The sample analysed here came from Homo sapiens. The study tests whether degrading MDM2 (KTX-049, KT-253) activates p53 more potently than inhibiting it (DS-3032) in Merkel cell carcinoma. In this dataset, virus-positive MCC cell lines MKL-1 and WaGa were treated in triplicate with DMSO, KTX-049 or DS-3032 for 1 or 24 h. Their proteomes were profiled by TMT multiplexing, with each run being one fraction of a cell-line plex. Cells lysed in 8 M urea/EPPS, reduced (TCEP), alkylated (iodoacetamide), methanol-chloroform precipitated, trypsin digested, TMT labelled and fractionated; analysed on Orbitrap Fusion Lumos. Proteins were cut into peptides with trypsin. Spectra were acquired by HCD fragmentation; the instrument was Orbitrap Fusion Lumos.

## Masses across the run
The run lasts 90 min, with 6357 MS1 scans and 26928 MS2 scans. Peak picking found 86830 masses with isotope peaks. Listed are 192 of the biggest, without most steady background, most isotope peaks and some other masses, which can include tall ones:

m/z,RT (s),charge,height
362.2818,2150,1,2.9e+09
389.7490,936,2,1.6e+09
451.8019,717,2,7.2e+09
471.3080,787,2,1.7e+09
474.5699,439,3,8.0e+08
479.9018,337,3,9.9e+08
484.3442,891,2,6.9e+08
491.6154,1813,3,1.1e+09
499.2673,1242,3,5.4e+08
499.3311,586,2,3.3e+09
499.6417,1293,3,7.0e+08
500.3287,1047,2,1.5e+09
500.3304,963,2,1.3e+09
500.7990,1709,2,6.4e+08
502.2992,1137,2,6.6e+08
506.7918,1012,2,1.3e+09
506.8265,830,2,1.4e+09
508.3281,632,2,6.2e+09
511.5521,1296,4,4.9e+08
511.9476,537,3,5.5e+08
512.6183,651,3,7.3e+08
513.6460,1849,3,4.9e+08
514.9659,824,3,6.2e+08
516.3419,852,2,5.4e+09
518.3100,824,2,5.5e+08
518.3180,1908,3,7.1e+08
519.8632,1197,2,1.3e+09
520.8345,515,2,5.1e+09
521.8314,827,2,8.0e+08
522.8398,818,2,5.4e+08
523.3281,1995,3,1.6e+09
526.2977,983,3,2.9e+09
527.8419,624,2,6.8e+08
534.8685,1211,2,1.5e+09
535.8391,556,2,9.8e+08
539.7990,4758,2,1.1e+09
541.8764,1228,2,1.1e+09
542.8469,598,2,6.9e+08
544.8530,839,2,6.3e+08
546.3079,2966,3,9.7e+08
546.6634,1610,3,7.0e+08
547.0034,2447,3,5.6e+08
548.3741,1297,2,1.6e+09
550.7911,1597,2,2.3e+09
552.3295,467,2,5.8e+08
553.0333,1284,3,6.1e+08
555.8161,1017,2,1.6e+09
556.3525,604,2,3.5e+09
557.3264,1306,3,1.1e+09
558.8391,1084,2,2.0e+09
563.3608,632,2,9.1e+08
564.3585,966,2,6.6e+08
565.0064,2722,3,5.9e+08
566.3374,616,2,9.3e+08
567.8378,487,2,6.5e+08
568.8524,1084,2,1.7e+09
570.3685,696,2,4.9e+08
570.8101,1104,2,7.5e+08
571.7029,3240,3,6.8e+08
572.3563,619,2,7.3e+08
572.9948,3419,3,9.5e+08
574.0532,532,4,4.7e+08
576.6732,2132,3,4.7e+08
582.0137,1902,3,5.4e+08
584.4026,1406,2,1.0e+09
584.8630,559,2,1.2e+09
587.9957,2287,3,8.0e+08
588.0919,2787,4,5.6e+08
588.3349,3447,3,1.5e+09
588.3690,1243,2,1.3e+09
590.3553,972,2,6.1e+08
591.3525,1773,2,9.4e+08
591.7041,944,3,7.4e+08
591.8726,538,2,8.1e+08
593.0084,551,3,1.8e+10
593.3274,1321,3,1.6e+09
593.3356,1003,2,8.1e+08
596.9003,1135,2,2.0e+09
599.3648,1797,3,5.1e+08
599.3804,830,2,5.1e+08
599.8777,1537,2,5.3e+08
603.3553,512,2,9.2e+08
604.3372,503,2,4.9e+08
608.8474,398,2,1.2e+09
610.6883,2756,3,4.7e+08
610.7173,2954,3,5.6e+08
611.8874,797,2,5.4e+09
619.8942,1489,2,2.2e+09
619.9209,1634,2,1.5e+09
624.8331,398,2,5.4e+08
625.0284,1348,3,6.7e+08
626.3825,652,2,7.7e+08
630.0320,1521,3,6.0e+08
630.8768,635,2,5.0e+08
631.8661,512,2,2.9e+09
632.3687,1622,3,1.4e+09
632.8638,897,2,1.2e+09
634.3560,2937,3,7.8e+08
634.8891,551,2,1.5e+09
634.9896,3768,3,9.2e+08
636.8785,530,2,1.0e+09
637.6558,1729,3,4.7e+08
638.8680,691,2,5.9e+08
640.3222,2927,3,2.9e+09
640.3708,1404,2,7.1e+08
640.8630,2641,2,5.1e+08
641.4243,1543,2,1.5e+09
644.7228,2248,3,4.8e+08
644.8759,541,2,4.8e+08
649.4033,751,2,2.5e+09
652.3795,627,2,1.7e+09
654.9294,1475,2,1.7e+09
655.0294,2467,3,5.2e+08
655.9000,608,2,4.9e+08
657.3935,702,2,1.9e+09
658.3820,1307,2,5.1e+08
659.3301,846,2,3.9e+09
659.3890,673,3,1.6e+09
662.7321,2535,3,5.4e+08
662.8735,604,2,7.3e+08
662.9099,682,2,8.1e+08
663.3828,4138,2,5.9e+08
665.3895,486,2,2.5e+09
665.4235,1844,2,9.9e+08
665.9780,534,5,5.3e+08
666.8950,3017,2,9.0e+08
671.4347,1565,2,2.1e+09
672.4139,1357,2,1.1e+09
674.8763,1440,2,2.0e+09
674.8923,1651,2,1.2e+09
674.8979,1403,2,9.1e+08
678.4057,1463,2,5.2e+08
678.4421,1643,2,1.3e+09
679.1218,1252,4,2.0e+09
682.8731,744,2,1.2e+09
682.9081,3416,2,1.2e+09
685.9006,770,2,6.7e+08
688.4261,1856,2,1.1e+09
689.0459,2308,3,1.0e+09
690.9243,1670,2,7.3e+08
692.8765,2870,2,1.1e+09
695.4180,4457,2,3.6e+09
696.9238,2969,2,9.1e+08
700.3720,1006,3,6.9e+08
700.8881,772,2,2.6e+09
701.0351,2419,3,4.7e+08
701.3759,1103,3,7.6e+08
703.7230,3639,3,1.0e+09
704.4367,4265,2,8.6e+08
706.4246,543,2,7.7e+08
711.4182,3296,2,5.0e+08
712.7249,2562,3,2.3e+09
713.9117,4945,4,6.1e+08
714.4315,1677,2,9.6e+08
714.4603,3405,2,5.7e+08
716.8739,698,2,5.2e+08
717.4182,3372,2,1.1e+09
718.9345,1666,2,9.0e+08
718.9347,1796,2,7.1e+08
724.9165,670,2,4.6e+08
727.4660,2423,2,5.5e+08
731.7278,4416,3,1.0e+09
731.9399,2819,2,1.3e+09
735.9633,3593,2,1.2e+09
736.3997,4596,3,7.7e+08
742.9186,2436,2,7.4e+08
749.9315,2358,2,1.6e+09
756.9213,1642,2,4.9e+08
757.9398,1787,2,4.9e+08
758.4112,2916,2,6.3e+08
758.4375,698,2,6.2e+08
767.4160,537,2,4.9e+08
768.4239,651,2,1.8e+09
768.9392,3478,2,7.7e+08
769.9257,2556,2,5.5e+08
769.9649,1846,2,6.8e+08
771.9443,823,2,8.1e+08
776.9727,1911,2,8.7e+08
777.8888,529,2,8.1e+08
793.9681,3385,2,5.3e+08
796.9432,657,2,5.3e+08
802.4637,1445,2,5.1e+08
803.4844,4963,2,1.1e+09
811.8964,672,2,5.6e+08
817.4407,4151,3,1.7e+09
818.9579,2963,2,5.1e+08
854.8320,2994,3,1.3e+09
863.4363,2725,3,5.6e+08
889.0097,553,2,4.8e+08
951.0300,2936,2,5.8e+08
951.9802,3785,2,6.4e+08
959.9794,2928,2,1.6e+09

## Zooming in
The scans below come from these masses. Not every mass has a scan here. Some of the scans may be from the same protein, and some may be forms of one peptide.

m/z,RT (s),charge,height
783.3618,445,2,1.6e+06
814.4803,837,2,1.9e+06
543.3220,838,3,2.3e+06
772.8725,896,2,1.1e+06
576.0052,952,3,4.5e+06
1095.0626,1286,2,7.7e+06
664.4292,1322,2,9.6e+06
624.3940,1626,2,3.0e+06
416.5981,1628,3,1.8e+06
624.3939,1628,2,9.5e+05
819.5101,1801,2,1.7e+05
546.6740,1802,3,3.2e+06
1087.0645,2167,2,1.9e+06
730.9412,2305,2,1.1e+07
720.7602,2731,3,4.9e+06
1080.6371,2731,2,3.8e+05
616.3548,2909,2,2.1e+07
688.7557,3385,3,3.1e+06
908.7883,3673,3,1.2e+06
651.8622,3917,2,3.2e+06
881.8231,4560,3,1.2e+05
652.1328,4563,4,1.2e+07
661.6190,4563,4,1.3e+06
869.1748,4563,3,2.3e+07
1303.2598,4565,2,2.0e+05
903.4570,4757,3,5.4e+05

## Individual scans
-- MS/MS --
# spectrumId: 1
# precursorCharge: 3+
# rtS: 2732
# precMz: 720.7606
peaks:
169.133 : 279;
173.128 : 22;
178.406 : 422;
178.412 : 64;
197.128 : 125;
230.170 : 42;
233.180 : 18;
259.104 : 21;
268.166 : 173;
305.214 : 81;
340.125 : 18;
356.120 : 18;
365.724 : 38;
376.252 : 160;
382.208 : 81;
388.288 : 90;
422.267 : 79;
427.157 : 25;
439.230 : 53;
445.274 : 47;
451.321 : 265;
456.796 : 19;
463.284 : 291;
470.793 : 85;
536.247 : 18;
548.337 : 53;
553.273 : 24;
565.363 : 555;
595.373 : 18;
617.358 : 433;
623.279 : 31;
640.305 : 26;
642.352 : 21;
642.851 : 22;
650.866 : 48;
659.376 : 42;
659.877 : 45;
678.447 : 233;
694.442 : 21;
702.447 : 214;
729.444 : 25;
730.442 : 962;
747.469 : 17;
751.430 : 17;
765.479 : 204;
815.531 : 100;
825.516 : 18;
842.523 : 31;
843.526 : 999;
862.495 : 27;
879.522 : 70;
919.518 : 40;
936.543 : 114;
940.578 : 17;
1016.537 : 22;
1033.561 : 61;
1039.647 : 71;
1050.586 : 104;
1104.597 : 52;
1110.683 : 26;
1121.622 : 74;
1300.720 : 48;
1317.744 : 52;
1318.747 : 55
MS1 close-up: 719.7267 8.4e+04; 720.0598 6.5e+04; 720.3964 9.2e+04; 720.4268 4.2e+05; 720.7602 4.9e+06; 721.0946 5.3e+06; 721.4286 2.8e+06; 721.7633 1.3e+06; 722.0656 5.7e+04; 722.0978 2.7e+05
Identified fragments: 451.321 is y1 +K(tmtpro), 565.363 is y2 +N, 678.447 is y3 +L, 765.479 is y4 +S, 879.522 is y5 +N, 936.543 is y6 +G, 1050.586 is y7 +N, 1121.622 is y8 +A, 1317.744 is y10 +PV, 659.376 is y10(2+), 376.252 is b1 +(tmtpro)-A, 463.284 is b2 +S, 617.358 is b4 +PG, 730.442 is b5 +L, 843.526 is b6 +L, 940.578 is b7 +P, 1039.647 is b8 +V, 1110.683 is b9 +A, 548.337 is y2-17, 747.469 is y4-18, 862.495 is y5-17, 919.518 is y6-17, 1033.561 is y7-17, 1104.597 is y8-17, 1300.720 is y10-17, 650.866 is y10-17(2+), 445.274 is b2-18, 825.516 is b6-18, 702.447 is a5, 815.531 is a6, 169.133 is int PV-28, 197.128 is int PV, 259.104 is int GNS, 268.166 is int PGL, 382.208 is int PVAN, 439.230 is int PVANG, 553.273 is int PVANGN, 305.214 is whole tag, 659.877 is y10(2+) iso1, 1318.747 is y10 iso1
What it could be:
1. (tmtpro)-ASPGLLPVANGNSLNK(tmtpro) (99%)
Protein: Myocyte-specific enhancer factor 2D (MEF2D, Q14814)

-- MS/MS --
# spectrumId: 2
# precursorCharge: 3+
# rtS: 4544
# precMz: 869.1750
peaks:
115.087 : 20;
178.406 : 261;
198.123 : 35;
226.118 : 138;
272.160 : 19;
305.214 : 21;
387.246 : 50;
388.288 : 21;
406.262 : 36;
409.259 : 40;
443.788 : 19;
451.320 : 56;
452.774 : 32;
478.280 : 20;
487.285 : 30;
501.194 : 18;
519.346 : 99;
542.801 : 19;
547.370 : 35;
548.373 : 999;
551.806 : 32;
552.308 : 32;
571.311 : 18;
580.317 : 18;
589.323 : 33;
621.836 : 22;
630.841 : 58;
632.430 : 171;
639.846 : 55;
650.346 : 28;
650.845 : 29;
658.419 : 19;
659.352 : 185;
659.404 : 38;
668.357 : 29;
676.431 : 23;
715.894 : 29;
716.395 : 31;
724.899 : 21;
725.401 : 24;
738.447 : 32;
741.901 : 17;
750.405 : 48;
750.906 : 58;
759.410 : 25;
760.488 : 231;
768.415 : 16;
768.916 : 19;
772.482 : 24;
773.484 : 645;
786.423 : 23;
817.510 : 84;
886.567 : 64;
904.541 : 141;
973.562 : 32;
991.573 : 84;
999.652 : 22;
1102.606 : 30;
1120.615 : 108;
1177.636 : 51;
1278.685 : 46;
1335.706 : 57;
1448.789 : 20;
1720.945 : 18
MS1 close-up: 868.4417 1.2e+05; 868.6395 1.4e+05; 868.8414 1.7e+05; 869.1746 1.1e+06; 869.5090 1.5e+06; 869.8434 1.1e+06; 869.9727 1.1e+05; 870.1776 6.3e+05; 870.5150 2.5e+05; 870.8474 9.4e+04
Identified fragments: 451.320 is y1 +K(tmtpro), 548.373 is y2 +P, 676.431 is y3 +Q, 773.484 is y4 +P, 387.246 is y4(2+), 886.567 is y5 +L, 443.788 is y5(2+), 999.652 is y6 +L, 406.262 is b1 +(tmtpro)-T, 519.346 is b2 +I, 632.430 is b3 +L, 760.488 is b4 +Q, 817.510 is b5 +G, 904.541 is b6 +S, 991.573 is b7 +S, 1120.615 is b8 +E, 1177.636 is b9 +G, 1278.685 is b10 +T, 1335.706 is b11 +G, 1448.789 is b12 +L, 658.419 is y3-18, 659.404 is y3-17, 973.562 is b7-18, 1102.606 is b8-18, 198.123 is int PQ-28, 226.118 is int PQ, 272.160 is int TGL, 305.214 is whole tag
What it could be:
1. (tmtpro)-TILQGSSEGTGLSALLPQPK(tmtpro) (99%)
Protein: Proline-rich protein PRCC (PRCC, Q92733)

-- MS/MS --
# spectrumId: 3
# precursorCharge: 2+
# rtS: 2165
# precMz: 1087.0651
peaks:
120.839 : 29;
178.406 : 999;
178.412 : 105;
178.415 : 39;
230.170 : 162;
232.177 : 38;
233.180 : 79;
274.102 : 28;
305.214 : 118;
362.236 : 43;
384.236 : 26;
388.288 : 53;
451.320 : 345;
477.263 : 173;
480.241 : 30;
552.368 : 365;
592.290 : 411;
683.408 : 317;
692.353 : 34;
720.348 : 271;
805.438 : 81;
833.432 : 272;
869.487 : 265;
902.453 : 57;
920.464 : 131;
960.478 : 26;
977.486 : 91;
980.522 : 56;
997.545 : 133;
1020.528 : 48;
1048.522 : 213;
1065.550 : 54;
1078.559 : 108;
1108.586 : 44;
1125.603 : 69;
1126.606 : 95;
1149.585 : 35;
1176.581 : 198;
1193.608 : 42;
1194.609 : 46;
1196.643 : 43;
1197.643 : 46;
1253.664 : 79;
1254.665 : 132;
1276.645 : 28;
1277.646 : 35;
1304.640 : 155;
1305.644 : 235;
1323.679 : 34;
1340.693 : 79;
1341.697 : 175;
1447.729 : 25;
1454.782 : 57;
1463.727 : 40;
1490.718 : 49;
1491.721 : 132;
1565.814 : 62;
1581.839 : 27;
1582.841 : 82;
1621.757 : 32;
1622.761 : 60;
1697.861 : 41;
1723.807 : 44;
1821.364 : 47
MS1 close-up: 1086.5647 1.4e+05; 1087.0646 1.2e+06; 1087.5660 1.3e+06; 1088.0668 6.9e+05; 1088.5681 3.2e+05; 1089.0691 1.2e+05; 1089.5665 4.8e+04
Identified fragments: 451.320 is y1 +K(tmtpro), 552.368 is y2 +T, 683.408 is y3 +M, 869.487 is y4 +W, 997.545 is y5 +Q, 1125.603 is y6 +Q, 1196.643 is y7 +A, 1253.664 is y8 +G, 1340.693 is y9 +S, 1581.839 is y11 +QL, 362.236 is b1 +(tmtpro)-G, 477.263 is b2 +D, 592.290 is b3 +D, 720.348 is b4 +Q, 833.432 is b5 +L, 920.464 is b6 +S, 977.486 is b7 +G, 1048.522 is b8 +A, 1176.581 is b9 +Q, 1304.640 is b10 +Q, 1490.718 is b11 +W, 1621.757 is b12 +M, 980.522 is y5-17, 1108.586 is y6-17, 1323.679 is y9-17, 902.453 is b6-18, 692.353 is a4, 805.438 is a5, 1020.528 is a8, 1276.645 is a10, 1078.559 is parent-17(2+), 305.214 is whole tag, 1126.606 is y6 iso1, 1197.643 is y7 iso1, 1277.646 is a10 iso1, 1305.644 is b10 iso1, 1622.761 is b12 iso1
What it could be:
1. (tmtpro)-GDDQLSGAQQWMTK(tmtpro) (99%)
Protein: Proline-rich protein PRCC (PRCC, Q92733)

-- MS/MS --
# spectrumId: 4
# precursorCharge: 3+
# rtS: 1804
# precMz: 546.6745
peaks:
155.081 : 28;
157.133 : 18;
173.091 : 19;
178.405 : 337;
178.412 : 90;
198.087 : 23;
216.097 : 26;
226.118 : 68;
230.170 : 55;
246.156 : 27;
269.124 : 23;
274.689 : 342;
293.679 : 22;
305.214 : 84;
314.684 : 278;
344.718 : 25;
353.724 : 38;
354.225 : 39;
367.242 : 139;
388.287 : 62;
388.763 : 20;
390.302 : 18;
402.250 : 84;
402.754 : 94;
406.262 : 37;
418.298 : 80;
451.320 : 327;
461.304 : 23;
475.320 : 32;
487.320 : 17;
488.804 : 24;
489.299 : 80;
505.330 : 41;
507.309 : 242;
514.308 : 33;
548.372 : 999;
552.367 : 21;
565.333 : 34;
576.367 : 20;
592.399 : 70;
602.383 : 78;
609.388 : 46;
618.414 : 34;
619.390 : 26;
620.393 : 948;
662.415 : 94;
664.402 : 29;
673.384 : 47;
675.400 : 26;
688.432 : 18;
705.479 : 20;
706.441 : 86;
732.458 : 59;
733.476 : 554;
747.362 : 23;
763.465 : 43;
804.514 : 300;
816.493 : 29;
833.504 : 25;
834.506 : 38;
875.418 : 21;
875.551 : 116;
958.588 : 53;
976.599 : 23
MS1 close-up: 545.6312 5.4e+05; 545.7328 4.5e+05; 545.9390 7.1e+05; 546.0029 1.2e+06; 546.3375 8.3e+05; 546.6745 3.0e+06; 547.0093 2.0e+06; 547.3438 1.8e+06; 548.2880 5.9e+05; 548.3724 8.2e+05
Identified fragments: 451.320 is y1 +K(tmtpro), 548.372 is y2 +P, 274.689 is y2(2+), 662.415 is y3 +N, 763.465 is y4 +T, 834.506 is y5 +A, 406.262 is b1 +(tmtpro)-T, 507.309 is b2 +T, 620.393 is b3 +I, 733.476 is b4 +L, 804.514 is b5 +A, 875.551 is b6 +A, 976.599 is b7 +T, 816.493 is y5-18, 489.299 is b2-18, 602.383 is b3-18, 958.588 is b7-18, 592.399 is a3, 705.479 is a4, 155.081 is int AT-18, 173.091 is int AT, 198.087 is int TN-18, 216.097 is int TN, 305.214 is whole tag
What it could be:
1. (tmtpro)-TTILAATNPK(tmtpro) (99%)
Protein: DNA helicase MCM9 (MCM9, Q9NXL9)

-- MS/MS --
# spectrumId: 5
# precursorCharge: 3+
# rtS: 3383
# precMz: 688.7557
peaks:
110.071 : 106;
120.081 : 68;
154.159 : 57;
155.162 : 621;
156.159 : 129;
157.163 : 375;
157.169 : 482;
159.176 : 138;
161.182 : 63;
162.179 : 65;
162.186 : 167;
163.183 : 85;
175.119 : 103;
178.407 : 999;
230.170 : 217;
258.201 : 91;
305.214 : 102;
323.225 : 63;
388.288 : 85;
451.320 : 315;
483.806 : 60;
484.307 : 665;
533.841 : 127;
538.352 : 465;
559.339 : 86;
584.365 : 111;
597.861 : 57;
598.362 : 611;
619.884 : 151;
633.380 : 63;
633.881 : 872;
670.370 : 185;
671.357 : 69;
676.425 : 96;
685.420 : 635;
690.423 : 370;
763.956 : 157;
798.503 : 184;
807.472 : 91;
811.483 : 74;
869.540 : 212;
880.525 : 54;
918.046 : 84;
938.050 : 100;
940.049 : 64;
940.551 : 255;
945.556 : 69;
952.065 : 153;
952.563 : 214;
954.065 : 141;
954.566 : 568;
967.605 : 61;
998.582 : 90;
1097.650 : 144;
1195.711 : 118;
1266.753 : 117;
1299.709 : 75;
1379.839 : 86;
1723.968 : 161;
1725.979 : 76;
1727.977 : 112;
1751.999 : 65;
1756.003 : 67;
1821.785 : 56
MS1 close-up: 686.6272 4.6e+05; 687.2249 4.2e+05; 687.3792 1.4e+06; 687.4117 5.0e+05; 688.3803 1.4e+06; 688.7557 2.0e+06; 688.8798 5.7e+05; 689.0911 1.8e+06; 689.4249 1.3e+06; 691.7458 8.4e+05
Identified fragments: 451.320 is y1 +K(tmtpro), 538.352 is y2 +S, 685.420 is y3 +F, 798.503 is y4 +L, 1266.753 is b5, 633.881 is b5(2+), 1379.839 is b6 +L, 690.423 is b6(2+), 763.956 is b7(2+) +F, 807.472 is b8(2+) +S, 120.081 is imm. F, 305.214 is whole tag
What it could be:
1. (ac)-MK(tmtpro)K(tmtpro)MPLFSK(tmtpro) (35%)
Protein: Calcium-binding protein 39-like (CAB39L, Q9H9S4), if the peptide is right

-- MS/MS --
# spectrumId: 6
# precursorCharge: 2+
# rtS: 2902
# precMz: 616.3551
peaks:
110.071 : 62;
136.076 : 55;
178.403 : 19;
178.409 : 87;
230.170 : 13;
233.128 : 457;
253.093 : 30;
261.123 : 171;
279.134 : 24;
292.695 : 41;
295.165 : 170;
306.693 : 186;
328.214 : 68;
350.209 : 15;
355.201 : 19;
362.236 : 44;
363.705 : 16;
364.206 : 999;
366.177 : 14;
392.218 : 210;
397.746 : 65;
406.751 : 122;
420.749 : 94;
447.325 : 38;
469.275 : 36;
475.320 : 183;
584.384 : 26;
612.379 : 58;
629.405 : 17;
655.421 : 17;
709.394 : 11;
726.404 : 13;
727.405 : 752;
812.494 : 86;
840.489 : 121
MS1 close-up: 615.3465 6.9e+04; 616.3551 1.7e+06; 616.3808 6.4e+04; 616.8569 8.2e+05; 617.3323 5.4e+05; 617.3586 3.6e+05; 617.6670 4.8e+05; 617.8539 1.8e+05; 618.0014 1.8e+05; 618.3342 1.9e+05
Identified fragments: 295.165 is y2 +YL, 392.218 is y3 +P, 362.236 is b1 +(tmtpro)-G, 475.320 is b2 +L, 612.379 is b3 +H, 727.405 is b4 +D, 364.206 is b4(2+), 840.489 is b5 +I, 420.749 is b5(2+), 469.275 is b6(2+) +P, 709.394 is b4-18, 355.201 is b4-18(2+), 447.325 is a2, 584.384 is a3, 812.494 is a5, 233.128 is int PY-28, 253.093 is int HD, 261.123 is int PY, 366.177 is int LHD, 110.071 is imm. H, 136.076 is imm. Y
What it could be:
1. (tmtpro)-GLHDIPYL (99%)
Protein: Transcription elongation factor A protein-like 3 (TCEAL3, Q969E4) (or a close relative)

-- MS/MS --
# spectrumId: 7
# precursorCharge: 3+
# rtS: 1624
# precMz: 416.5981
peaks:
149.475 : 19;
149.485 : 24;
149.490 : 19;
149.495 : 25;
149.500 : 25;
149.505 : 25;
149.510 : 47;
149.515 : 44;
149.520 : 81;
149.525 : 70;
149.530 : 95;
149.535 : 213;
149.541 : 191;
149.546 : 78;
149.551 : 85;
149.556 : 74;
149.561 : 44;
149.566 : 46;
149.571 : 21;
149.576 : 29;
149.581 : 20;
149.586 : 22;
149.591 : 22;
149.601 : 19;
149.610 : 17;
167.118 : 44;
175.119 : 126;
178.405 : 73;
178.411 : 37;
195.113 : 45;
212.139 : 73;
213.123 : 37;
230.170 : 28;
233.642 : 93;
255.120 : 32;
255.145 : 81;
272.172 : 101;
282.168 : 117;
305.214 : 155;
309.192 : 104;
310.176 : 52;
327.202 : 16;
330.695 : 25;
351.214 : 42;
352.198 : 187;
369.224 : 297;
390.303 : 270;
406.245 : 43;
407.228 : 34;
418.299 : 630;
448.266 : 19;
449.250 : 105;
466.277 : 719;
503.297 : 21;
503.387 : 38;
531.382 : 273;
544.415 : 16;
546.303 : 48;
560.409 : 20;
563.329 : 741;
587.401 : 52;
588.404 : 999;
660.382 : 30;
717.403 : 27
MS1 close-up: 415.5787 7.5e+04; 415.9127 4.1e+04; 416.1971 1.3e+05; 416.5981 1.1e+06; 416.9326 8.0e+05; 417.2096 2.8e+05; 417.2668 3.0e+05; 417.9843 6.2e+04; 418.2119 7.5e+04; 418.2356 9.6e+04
Identified fragments: 175.119 is y1 +R, 272.172 is y2 +P, 369.224 is y3 +P, 466.277 is y4 +P, 233.642 is y4(2+), 563.329 is y5 +P, 282.168 is y5(2+), 660.382 is y6 +P, 330.695 is y6(2+), 717.403 is y7 +G, 418.299 is b1 +(tmtpro)-L, 531.382 is b2 +L, 588.404 is b3 +G, 255.145 is y2-17, 351.214 is y3-18, 352.198 is y3-17, 448.266 is y4-18, 449.250 is y4-17, 546.303 is y5-17, 390.303 is a1, 503.387 is a2, 560.409 is a3, 167.118 is int PP-28, 195.113 is int PP, 305.214 is whole tag
What it could be:
1. (tmtpro)-LLGPPPPPR (99%)
Protein: Serine/threonine-protein phosphatase 1 regulatory subunit 10 (PPP1R10, Q96QC0)

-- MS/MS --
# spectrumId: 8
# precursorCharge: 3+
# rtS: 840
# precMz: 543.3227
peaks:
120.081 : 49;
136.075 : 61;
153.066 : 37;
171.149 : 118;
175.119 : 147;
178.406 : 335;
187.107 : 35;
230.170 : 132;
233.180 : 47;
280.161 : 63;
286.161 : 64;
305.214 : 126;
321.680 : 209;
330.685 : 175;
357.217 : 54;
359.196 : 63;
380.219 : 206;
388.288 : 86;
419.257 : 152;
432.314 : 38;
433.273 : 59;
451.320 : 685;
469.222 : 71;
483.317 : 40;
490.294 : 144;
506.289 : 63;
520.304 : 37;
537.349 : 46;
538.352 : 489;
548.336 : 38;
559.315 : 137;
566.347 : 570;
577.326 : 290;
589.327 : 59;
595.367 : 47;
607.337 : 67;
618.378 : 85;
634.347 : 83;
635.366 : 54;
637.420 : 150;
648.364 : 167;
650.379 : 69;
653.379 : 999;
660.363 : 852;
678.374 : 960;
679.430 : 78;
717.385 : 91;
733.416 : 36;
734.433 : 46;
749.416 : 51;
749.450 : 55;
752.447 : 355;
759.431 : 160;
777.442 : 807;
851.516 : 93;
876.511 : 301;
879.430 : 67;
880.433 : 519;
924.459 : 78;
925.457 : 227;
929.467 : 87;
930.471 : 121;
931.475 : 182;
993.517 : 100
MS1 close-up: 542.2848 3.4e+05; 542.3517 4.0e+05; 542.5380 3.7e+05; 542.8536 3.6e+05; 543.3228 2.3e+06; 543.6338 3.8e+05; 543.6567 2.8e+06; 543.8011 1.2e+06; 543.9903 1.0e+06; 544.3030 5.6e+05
Identified fragments: 451.320 is y1 +K(tmtpro), 566.347 is y2 +D, 653.379 is y3 +S, 752.447 is y4 +V, 851.516 is y5 +V, 419.257 is b1 +(tmtpro)-N, 490.294 is b2 +A, 577.326 is b3 +S, 678.374 is b4 +T, 777.442 is b5 +V, 876.511 is b6 +V, 548.336 is y2-18, 635.366 is y3-18, 734.433 is y4-18, 559.315 is b3-18, 660.363 is b4-18, 759.431 is b5-18, 650.379 is a4, 749.450 is a5, 187.107 is int VS, 305.214 is whole tag
What it could be:
1. (tmtpro)-NASTVVVSDK(tmtpro) (99%)
Protein: Serine/threonine-protein phosphatase 1 regulatory subunit 10 (PPP1R10, Q96QC0)

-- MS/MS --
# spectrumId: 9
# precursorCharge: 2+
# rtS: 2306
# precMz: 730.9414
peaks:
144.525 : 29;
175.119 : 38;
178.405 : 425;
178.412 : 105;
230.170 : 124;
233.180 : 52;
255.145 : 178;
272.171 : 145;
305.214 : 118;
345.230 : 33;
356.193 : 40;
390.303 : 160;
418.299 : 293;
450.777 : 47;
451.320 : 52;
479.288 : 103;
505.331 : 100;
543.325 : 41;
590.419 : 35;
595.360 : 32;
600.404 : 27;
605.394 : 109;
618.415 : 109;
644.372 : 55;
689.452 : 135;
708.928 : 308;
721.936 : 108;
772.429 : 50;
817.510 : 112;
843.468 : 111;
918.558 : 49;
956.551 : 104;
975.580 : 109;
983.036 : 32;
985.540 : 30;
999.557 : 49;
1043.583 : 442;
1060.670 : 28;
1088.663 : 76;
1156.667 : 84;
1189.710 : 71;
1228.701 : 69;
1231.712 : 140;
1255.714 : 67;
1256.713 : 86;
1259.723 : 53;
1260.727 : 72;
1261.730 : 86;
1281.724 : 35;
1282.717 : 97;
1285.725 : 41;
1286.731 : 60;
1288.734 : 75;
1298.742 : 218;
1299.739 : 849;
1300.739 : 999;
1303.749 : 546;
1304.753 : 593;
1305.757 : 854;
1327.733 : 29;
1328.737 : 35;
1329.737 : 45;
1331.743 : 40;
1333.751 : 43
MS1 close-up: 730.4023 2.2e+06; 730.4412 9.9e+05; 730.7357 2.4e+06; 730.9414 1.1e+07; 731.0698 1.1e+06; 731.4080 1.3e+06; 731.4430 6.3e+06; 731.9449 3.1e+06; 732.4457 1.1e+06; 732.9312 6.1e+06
Identified fragments: 175.119 is y1 +R, 272.171 is y2 +P, 543.325 is y5 +GLT, 644.372 is y6 +T, 772.429 is y7 +Q, 843.468 is y8 +A, 956.551 is y9 +L, 1043.583 is y10 +S, 418.299 is b1 +(tmtpro)-L, 505.331 is b2 +S, 618.415 is b3 +L, 689.452 is b4 +A, 817.510 is b5 +Q, 918.558 is b6 +T, 975.580 is b7 +G, 1088.663 is b8 +L, 1189.710 is b9 +T, 255.145 is y2-17, 356.193 is y3-17, 600.404 is b3-18, 390.303 is a1, 590.419 is a3, 1060.670 is a8, 721.936 is parent-18(2+), 305.214 is whole tag
What it could be:
1. (tmtpro)-LSLAQTGLTPR (99%)
Protein: Capping protein, Arp2/3 and myosin-I linker protein 2 (CARMIL2, Q6F5E8)

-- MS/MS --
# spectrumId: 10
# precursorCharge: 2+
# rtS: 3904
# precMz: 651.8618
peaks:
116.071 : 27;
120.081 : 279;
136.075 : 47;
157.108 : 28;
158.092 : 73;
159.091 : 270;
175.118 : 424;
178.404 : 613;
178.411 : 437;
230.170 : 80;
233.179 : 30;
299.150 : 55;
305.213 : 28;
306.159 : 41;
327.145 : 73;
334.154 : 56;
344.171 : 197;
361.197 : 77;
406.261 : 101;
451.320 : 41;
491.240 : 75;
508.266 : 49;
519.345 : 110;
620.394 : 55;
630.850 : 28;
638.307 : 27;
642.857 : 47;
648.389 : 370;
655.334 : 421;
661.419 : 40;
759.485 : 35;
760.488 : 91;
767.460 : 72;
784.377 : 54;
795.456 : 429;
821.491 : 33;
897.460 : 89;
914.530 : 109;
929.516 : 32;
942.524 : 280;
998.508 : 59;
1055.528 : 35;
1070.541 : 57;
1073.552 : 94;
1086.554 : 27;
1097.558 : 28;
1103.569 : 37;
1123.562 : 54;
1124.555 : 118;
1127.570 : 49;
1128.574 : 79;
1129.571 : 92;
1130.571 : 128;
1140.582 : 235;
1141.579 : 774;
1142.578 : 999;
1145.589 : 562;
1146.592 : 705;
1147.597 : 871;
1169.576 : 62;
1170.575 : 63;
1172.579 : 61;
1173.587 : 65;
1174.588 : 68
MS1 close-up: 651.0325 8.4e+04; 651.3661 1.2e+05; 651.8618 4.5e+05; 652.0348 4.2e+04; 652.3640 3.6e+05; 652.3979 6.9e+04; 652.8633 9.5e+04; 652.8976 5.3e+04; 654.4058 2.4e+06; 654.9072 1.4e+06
Identified fragments: 175.118 is y1 +R, 361.197 is y2 +W, 508.266 is y3 +F, 655.334 is y4 +F, 784.377 is y5 +E, 897.460 is y6 +L, 406.261 is b1 +(tmtpro)-T, 519.345 is b2 +L, 648.389 is b3 +E, 795.456 is b4 +F, 942.524 is b5 +F, 157.108 is y1-18, 158.092 is y1-17, 344.171 is y2-17, 491.240 is y3-17, 638.307 is y4-17, 620.394 is a3, 767.460 is a4, 914.530 is a5, 642.857 is parent-18(2+), 120.081 is imm. F, 159.091 is imm. W, 305.213 is whole tag
What it could be:
1. (tmtpro)-TLEFFWR (99%)
Protein: Alpha-mannosidase 2 (MAN2A1, Q16706)

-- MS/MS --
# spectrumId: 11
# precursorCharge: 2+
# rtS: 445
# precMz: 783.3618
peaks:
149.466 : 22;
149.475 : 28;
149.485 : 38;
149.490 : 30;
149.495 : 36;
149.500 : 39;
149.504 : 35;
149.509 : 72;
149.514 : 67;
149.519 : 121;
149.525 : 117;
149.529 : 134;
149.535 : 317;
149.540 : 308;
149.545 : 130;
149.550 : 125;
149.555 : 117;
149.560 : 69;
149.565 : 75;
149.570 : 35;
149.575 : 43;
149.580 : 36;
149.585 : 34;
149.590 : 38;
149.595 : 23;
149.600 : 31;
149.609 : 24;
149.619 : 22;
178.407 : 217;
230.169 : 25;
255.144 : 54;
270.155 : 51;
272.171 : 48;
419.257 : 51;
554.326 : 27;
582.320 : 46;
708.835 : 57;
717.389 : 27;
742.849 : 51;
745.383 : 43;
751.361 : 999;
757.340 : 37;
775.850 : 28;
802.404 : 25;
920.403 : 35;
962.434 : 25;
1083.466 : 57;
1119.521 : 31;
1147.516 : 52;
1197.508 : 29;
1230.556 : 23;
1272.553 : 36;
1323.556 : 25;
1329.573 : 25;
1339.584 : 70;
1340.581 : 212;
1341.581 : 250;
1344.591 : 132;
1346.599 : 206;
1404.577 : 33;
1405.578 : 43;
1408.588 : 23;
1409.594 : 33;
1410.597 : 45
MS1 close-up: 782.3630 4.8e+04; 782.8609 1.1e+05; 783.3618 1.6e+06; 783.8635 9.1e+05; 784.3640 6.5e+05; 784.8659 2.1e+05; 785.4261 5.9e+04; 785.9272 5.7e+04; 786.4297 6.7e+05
Identified fragments: 272.171 is y2 +PR, 419.257 is b1 +(tmtpro)-N, 582.320 is b2 +Y, 745.383 is b3 +Y, 802.404 is b4 +G, 962.434 is b5 +C(cam), 1147.516 is b7 +GQ, 255.144 is y2-17, 757.340 is y7-64, 920.403 is y8-64, 1083.466 is y9-64, 1230.556 is b8-64, 554.326 is a2, 717.389 is a3, 1119.521 is a7, 751.361 is parent-64(2+)
What it could be:
1. (tmtpro)-NYYGC(cam)GQM(ox)PR (90%)
Protein: Beta-1,4-galactosyltransferase 5 (B4GALT5, O43286)

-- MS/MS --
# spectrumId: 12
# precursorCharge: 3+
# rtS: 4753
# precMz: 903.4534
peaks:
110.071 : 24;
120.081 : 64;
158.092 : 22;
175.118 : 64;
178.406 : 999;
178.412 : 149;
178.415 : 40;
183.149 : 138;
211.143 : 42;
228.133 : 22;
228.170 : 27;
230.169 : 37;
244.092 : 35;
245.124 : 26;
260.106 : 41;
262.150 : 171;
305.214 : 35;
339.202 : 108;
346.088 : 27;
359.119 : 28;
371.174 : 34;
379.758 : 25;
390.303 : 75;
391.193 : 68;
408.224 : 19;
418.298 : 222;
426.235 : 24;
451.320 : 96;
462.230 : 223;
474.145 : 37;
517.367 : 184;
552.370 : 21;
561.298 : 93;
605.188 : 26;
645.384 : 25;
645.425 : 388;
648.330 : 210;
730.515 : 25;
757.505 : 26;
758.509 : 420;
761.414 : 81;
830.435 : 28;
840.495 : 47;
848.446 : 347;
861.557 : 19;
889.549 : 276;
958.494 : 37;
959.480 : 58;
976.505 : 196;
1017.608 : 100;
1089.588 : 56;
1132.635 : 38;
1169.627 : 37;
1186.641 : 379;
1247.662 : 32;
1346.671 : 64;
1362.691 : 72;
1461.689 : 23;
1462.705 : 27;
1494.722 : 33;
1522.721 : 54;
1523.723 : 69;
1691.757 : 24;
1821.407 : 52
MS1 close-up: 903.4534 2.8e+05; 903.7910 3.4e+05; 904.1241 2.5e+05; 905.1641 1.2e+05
Identified fragments: 175.118 is y1 +R, 262.150 is y2 +S, 391.193 is y3 +E, 462.230 is y4 +A, 561.298 is y5 +V, 648.330 is y6 +S, 761.414 is y7 +L, 848.446 is y8 +S, 976.505 is y9 +Q, 1089.588 is y10 +L, 1186.641 is y11 +P, 1346.671 is y12 +C(cam), 1461.689 is y13 +D, 1691.757 is y15 +DD, 418.298 is b1 +(tmtpro)-I, 517.367 is b2 +V, 645.425 is b3 +Q, 758.509 is b4 +L, 889.549 is b5 +M, 1017.608 is b6 +Q, 1132.635 is b7 +D, 1247.662 is b8 +D, 1362.691 is b9 +D, 1522.721 is b10 +C(cam), 158.092 is y1-17, 245.124 is y2-17, 830.435 is y8-18, 958.494 is y9-18, 959.480 is y9-17, 390.303 is a1, 730.515 is a4, 861.557 is a5, 1494.722 is a10, 183.149 is int PL-28, 211.143 is int PL, 228.133 is int VQ, 244.092 is int QD, 260.106 is int MQ, 339.202 is int PLQ, 346.088 is int DDD, 359.119 is int QDD, 371.174 is int C(cam)PL, 426.235 is int PLQS, 474.145 is int QDDD, 305.214 is whole tag, 1462.705 is y13 iso1, 1523.723 is b10 iso1
What it could be:
1. (tmtpro)-IVQLMQDDDC(cam)PLQSLSVAESR (99%)
Protein: Capping protein, Arp2/3 and myosin-I linker protein 2 (CARMIL2, Q6F5E8)

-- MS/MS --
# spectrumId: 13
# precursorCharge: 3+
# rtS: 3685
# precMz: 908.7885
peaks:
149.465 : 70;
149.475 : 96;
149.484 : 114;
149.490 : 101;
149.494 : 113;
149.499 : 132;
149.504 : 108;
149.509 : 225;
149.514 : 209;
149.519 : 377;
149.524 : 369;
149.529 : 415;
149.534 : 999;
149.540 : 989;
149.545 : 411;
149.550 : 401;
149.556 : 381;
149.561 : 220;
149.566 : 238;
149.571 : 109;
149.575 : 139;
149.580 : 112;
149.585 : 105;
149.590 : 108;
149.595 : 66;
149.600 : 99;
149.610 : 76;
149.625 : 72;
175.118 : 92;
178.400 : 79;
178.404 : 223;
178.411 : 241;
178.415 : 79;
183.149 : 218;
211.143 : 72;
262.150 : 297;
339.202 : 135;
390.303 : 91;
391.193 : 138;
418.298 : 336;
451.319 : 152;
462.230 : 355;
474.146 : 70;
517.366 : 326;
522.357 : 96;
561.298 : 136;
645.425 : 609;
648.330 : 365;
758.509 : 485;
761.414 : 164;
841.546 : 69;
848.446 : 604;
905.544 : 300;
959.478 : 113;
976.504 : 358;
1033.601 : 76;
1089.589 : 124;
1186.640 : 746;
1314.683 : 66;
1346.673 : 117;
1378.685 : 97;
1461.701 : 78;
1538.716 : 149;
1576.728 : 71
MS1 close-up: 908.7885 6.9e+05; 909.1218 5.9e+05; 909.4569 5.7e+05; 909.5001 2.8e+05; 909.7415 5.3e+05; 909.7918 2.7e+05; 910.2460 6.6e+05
Compared with scan 12, the neutral mass is about 16.01 Da heavier. The peaks in common include scan 12's y6, y7, y8, y9, y10, y11, y12 and y13. Moved by the same mass: scan 12's b5 to 905.544, b6 to 1033.601, b9 to 1378.685, b10 to 1538.716.
Identified fragments: 175.118 is y1 +R, 262.150 is y2 +S, 391.193 is y3 +E, 462.230 is y4 +A, 561.298 is y5 +V, 648.330 is y6 +S, 761.414 is y7 +L, 848.446 is y8 +S, 976.504 is y9 +Q, 1089.589 is y10 +L, 1186.640 is y11 +P, 1346.673 is y12 +C(cam), 1461.701 is y13 +D, 1576.728 is y14 +D, 418.298 is b1 +(tmtpro)-I, 517.366 is b2 +V, 645.425 is b3 +Q, 758.509 is b4 +L, 905.544 is b5 +M(ox), 1033.601 is b6 +Q, 1378.685 is b9 +DDD, 1538.716 is b10 +C(cam), 959.478 is y9-17, 841.546 is b5-64, 1314.683 is b9-64, 390.303 is a1, 183.149 is int PL-28, 211.143 is int PL, 339.202 is int PLQ, 474.146 is int QDDD
What it could be:
1. (tmtpro)-IVQLM(ox)QDDDC(cam)PLQSLSVAESR (99%)
Protein: Capping protein, Arp2/3 and myosin-I linker protein 2 (CARMIL2, Q6F5E8)

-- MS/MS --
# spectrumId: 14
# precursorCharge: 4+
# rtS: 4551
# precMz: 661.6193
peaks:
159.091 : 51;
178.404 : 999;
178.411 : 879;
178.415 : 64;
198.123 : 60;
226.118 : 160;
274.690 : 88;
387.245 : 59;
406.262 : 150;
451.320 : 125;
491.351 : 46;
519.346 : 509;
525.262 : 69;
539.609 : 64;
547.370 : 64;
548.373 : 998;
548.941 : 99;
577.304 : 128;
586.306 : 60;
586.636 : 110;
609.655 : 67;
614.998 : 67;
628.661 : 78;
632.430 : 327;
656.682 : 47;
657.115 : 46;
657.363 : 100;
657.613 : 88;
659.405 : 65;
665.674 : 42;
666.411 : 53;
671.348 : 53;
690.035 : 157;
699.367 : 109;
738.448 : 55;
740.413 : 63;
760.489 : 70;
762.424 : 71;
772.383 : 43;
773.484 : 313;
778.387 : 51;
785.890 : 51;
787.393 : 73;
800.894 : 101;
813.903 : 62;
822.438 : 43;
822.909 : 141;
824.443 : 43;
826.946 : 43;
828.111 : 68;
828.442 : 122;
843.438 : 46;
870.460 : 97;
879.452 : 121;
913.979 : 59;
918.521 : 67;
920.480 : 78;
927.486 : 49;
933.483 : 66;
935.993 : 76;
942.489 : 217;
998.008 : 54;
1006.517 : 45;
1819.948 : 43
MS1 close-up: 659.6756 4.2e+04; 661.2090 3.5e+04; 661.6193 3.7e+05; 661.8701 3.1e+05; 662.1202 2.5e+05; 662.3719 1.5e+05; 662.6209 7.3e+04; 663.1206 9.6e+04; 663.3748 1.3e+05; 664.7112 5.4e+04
Compared with scan 2, this peptide measures about 37.94 Da heavier. The peaks in common include that scan's b1, b2, b3, b4, y1, y2, y4 and y4(2+).
Identified fragments: 451.320 is y1 +K(tmtpro), 548.373 is y2 +P, 274.690 is y2(2+), 773.484 is y4 +PQ, 387.245 is y4(2+), 826.946 is y13(2+), 870.460 is y14(2+) +S, 913.979 is y15(2+) +S, 942.489 is y16(2+) +G, 1006.517 is y17(2+) +Q, 406.262 is b1 +(tmtpro)-T, 519.346 is b2 +I, 632.430 is b3 +L, 760.489 is b4 +Q, 659.405 is y3-17, 933.483 is y16-18(2+), 998.008 is y17-17(2+), 491.351 is a2, 657.115 is parent-18(4+), 657.363 is parent-17(4+), 198.123 is int PQ-28, 226.118 is int PQ, 657.613 is parent-17(4+) iso1
What it could be:
1. (tmtpro)-TILQGSSEGTGLSALLPQPK(tmtpro) with a calcium ion in place of two protons (+37.947 Da) (unlocalised) (90%)
Protein: Proline-rich protein PRCC (PRCC, Q92733)

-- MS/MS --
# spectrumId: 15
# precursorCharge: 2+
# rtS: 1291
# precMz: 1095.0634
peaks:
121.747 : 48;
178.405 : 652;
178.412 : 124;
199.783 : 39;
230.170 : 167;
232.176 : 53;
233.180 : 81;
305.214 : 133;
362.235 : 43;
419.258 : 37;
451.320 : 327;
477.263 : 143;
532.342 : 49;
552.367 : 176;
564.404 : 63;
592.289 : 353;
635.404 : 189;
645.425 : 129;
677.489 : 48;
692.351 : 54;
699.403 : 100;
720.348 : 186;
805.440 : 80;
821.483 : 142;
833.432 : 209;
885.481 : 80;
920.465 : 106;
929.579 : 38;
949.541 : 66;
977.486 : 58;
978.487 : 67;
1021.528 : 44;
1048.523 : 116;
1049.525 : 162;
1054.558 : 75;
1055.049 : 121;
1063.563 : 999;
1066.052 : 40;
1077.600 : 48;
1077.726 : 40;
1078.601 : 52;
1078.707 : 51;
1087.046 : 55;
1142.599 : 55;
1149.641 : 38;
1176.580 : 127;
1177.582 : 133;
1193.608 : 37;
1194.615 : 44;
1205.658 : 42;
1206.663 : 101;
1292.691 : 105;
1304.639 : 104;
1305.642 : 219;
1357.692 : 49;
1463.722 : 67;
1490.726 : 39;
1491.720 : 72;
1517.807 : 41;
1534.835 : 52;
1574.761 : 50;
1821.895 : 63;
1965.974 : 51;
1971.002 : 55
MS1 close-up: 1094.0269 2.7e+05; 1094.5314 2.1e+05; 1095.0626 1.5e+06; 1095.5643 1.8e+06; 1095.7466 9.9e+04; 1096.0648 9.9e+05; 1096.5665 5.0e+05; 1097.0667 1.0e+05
Compared with scan 3, the neutral mass is about 16.00 Da heavier. Shared peaks include scan 3's b6, b7, b8, b9, b10, b11, y1 and y2. Shifted by that mass: scan 3's y3 to 699.403, y4 to 885.481.
Identified fragments: 451.320 is y1 +K(tmtpro), 552.367 is y2 +T, 699.403 is y3 +M(ox), 885.481 is y4 +W, 362.235 is b1 +(tmtpro)-G, 477.263 is b2 +D, 592.289 is b3 +D, 720.348 is b4 +Q, 833.432 is b5 +L, 920.465 is b6 +S, 977.486 is b7 +G, 1048.523 is b8 +A, 1176.580 is b9 +Q, 1304.639 is b10 +Q, 1490.726 is b11 +W, 635.404 is y3-64, 821.483 is y4-64, 949.541 is y5-64, 1077.600 is y6-64, 1194.615 is y7-18, 1205.658 is y8-64, 1292.691 is y9-64, 692.351 is a4, 805.440 is a5, 305.214 is whole tag, 978.487 is b7 iso1, 1078.601 is y6-64 iso1, 1177.582 is b9 iso1
What it could be:
1. (tmtpro)-GDDQLSGAQQWM(ox)TK(tmtpro) (99%)
Protein: Proline-rich protein PRCC (PRCC, Q92733)

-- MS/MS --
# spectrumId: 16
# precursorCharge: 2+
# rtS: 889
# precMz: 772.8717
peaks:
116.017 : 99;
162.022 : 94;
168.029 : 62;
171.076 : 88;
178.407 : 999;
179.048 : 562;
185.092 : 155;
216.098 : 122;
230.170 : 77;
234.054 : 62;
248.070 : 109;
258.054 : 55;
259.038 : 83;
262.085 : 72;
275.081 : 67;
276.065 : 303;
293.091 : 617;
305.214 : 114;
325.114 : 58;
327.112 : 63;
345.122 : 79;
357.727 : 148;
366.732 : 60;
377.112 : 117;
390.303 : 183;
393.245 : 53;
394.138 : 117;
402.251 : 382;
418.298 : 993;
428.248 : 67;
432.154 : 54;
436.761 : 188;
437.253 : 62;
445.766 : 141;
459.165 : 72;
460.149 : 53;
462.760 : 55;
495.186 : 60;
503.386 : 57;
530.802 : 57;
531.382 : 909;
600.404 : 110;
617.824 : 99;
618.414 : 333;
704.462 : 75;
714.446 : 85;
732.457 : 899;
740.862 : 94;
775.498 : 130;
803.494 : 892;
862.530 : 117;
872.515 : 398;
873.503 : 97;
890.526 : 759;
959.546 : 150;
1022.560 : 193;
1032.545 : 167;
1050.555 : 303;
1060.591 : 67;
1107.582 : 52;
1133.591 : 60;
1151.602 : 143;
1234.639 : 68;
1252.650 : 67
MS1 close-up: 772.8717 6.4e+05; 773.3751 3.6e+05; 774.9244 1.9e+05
Identified fragments: none made
What it could be: no reliable match

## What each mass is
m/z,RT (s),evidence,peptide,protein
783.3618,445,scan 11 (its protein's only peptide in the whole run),(tmtpro)-NYYGC(cam)GQM(ox)PR,B4GALT5 (rests on one peptide)
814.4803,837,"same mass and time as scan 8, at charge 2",(tmtpro)-NASTVVVSDK(tmtpro),PPP1R10
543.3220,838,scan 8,(tmtpro)-NASTVVVSDK(tmtpro),PPP1R10
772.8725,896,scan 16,not assigned,-
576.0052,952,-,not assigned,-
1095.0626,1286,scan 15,(tmtpro)-GDDQLSGAQQWM(ox)TK(tmtpro),PRCC
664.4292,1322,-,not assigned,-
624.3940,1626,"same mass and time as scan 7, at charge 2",(tmtpro)-LLGPPPPPR,PPP1R10
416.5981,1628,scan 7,(tmtpro)-LLGPPPPPR,PPP1R10
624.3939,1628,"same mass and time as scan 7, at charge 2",(tmtpro)-LLGPPPPPR,PPP1R10
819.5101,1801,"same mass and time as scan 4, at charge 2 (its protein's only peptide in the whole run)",(tmtpro)-TTILAATNPK(tmtpro),MCM9 (rests on one peptide)
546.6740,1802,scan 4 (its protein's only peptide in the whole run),(tmtpro)-TTILAATNPK(tmtpro),MCM9 (rests on one peptide)
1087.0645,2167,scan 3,(tmtpro)-GDDQLSGAQQWMTK(tmtpro),PRCC
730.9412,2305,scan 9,(tmtpro)-LSLAQTGLTPR,CARMIL2
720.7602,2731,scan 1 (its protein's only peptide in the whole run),(tmtpro)-ASPGLLPVANGNSLNK(tmtpro),MEF2D (rests on one peptide)
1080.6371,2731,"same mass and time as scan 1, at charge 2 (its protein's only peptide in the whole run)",(tmtpro)-ASPGLLPVANGNSLNK(tmtpro),MEF2D (rests on one peptide)
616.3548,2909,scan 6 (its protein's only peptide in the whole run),(tmtpro)-GLHDIPYL,TCEAL3 (or a close relative) (rests on one peptide)
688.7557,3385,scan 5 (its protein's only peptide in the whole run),(ac)-MK(tmtpro)K(tmtpro)MPLFSK(tmtpro) (only a guess),"CAB39L, if the peptide is right (rests on one peptide)"
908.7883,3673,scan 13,(tmtpro)-IVQLM(ox)QDDDC(cam)PLQSLSVAESR,CARMIL2
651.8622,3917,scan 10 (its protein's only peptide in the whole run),(tmtpro)-TLEFFWR,MAN2A1 (rests on one peptide)
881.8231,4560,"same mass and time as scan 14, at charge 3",(tmtpro)-TILQGSSEGTGLSALLPQPK(tmtpro) + a calcium ion in place of two protons (+37.947 Da) (site open),PRCC
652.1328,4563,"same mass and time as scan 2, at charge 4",(tmtpro)-TILQGSSEGTGLSALLPQPK(tmtpro),PRCC
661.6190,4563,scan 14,(tmtpro)-TILQGSSEGTGLSALLPQPK(tmtpro) with a calcium ion in place of two protons (+37.947 Da) (unlocalised),PRCC
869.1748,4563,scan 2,(tmtpro)-TILQGSSEGTGLSALLPQPK(tmtpro),PRCC
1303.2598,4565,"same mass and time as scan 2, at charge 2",(tmtpro)-TILQGSSEGTGLSALLPQPK(tmtpro),PRCC
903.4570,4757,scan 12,(tmtpro)-IVQLMQDDDC(cam)PLQSLSVAESR,CARMIL2

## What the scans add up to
- Scans 2, 3, 14 and 15: 2 peptides of Proline-rich protein PRCC (PRCC, Q92733). These scans cover residues 169-188 and 415-428 of its 491 residues.
- Scans 7 and 8: 2 peptides of Serine/threonine-protein phosphatase 1 regulatory subunit 10 (PPP1R10, Q96QC0). These scans cover residues 226-235 and 666-674 of its 940 residues.
- Scans 9, 12 and 13: 2 peptides of Capping protein, Arp2/3 and myosin-I linker protein 2 (CARMIL2, Q6F5E8). These scans cover residues 309-319 and 573-593 of its 1435 residues.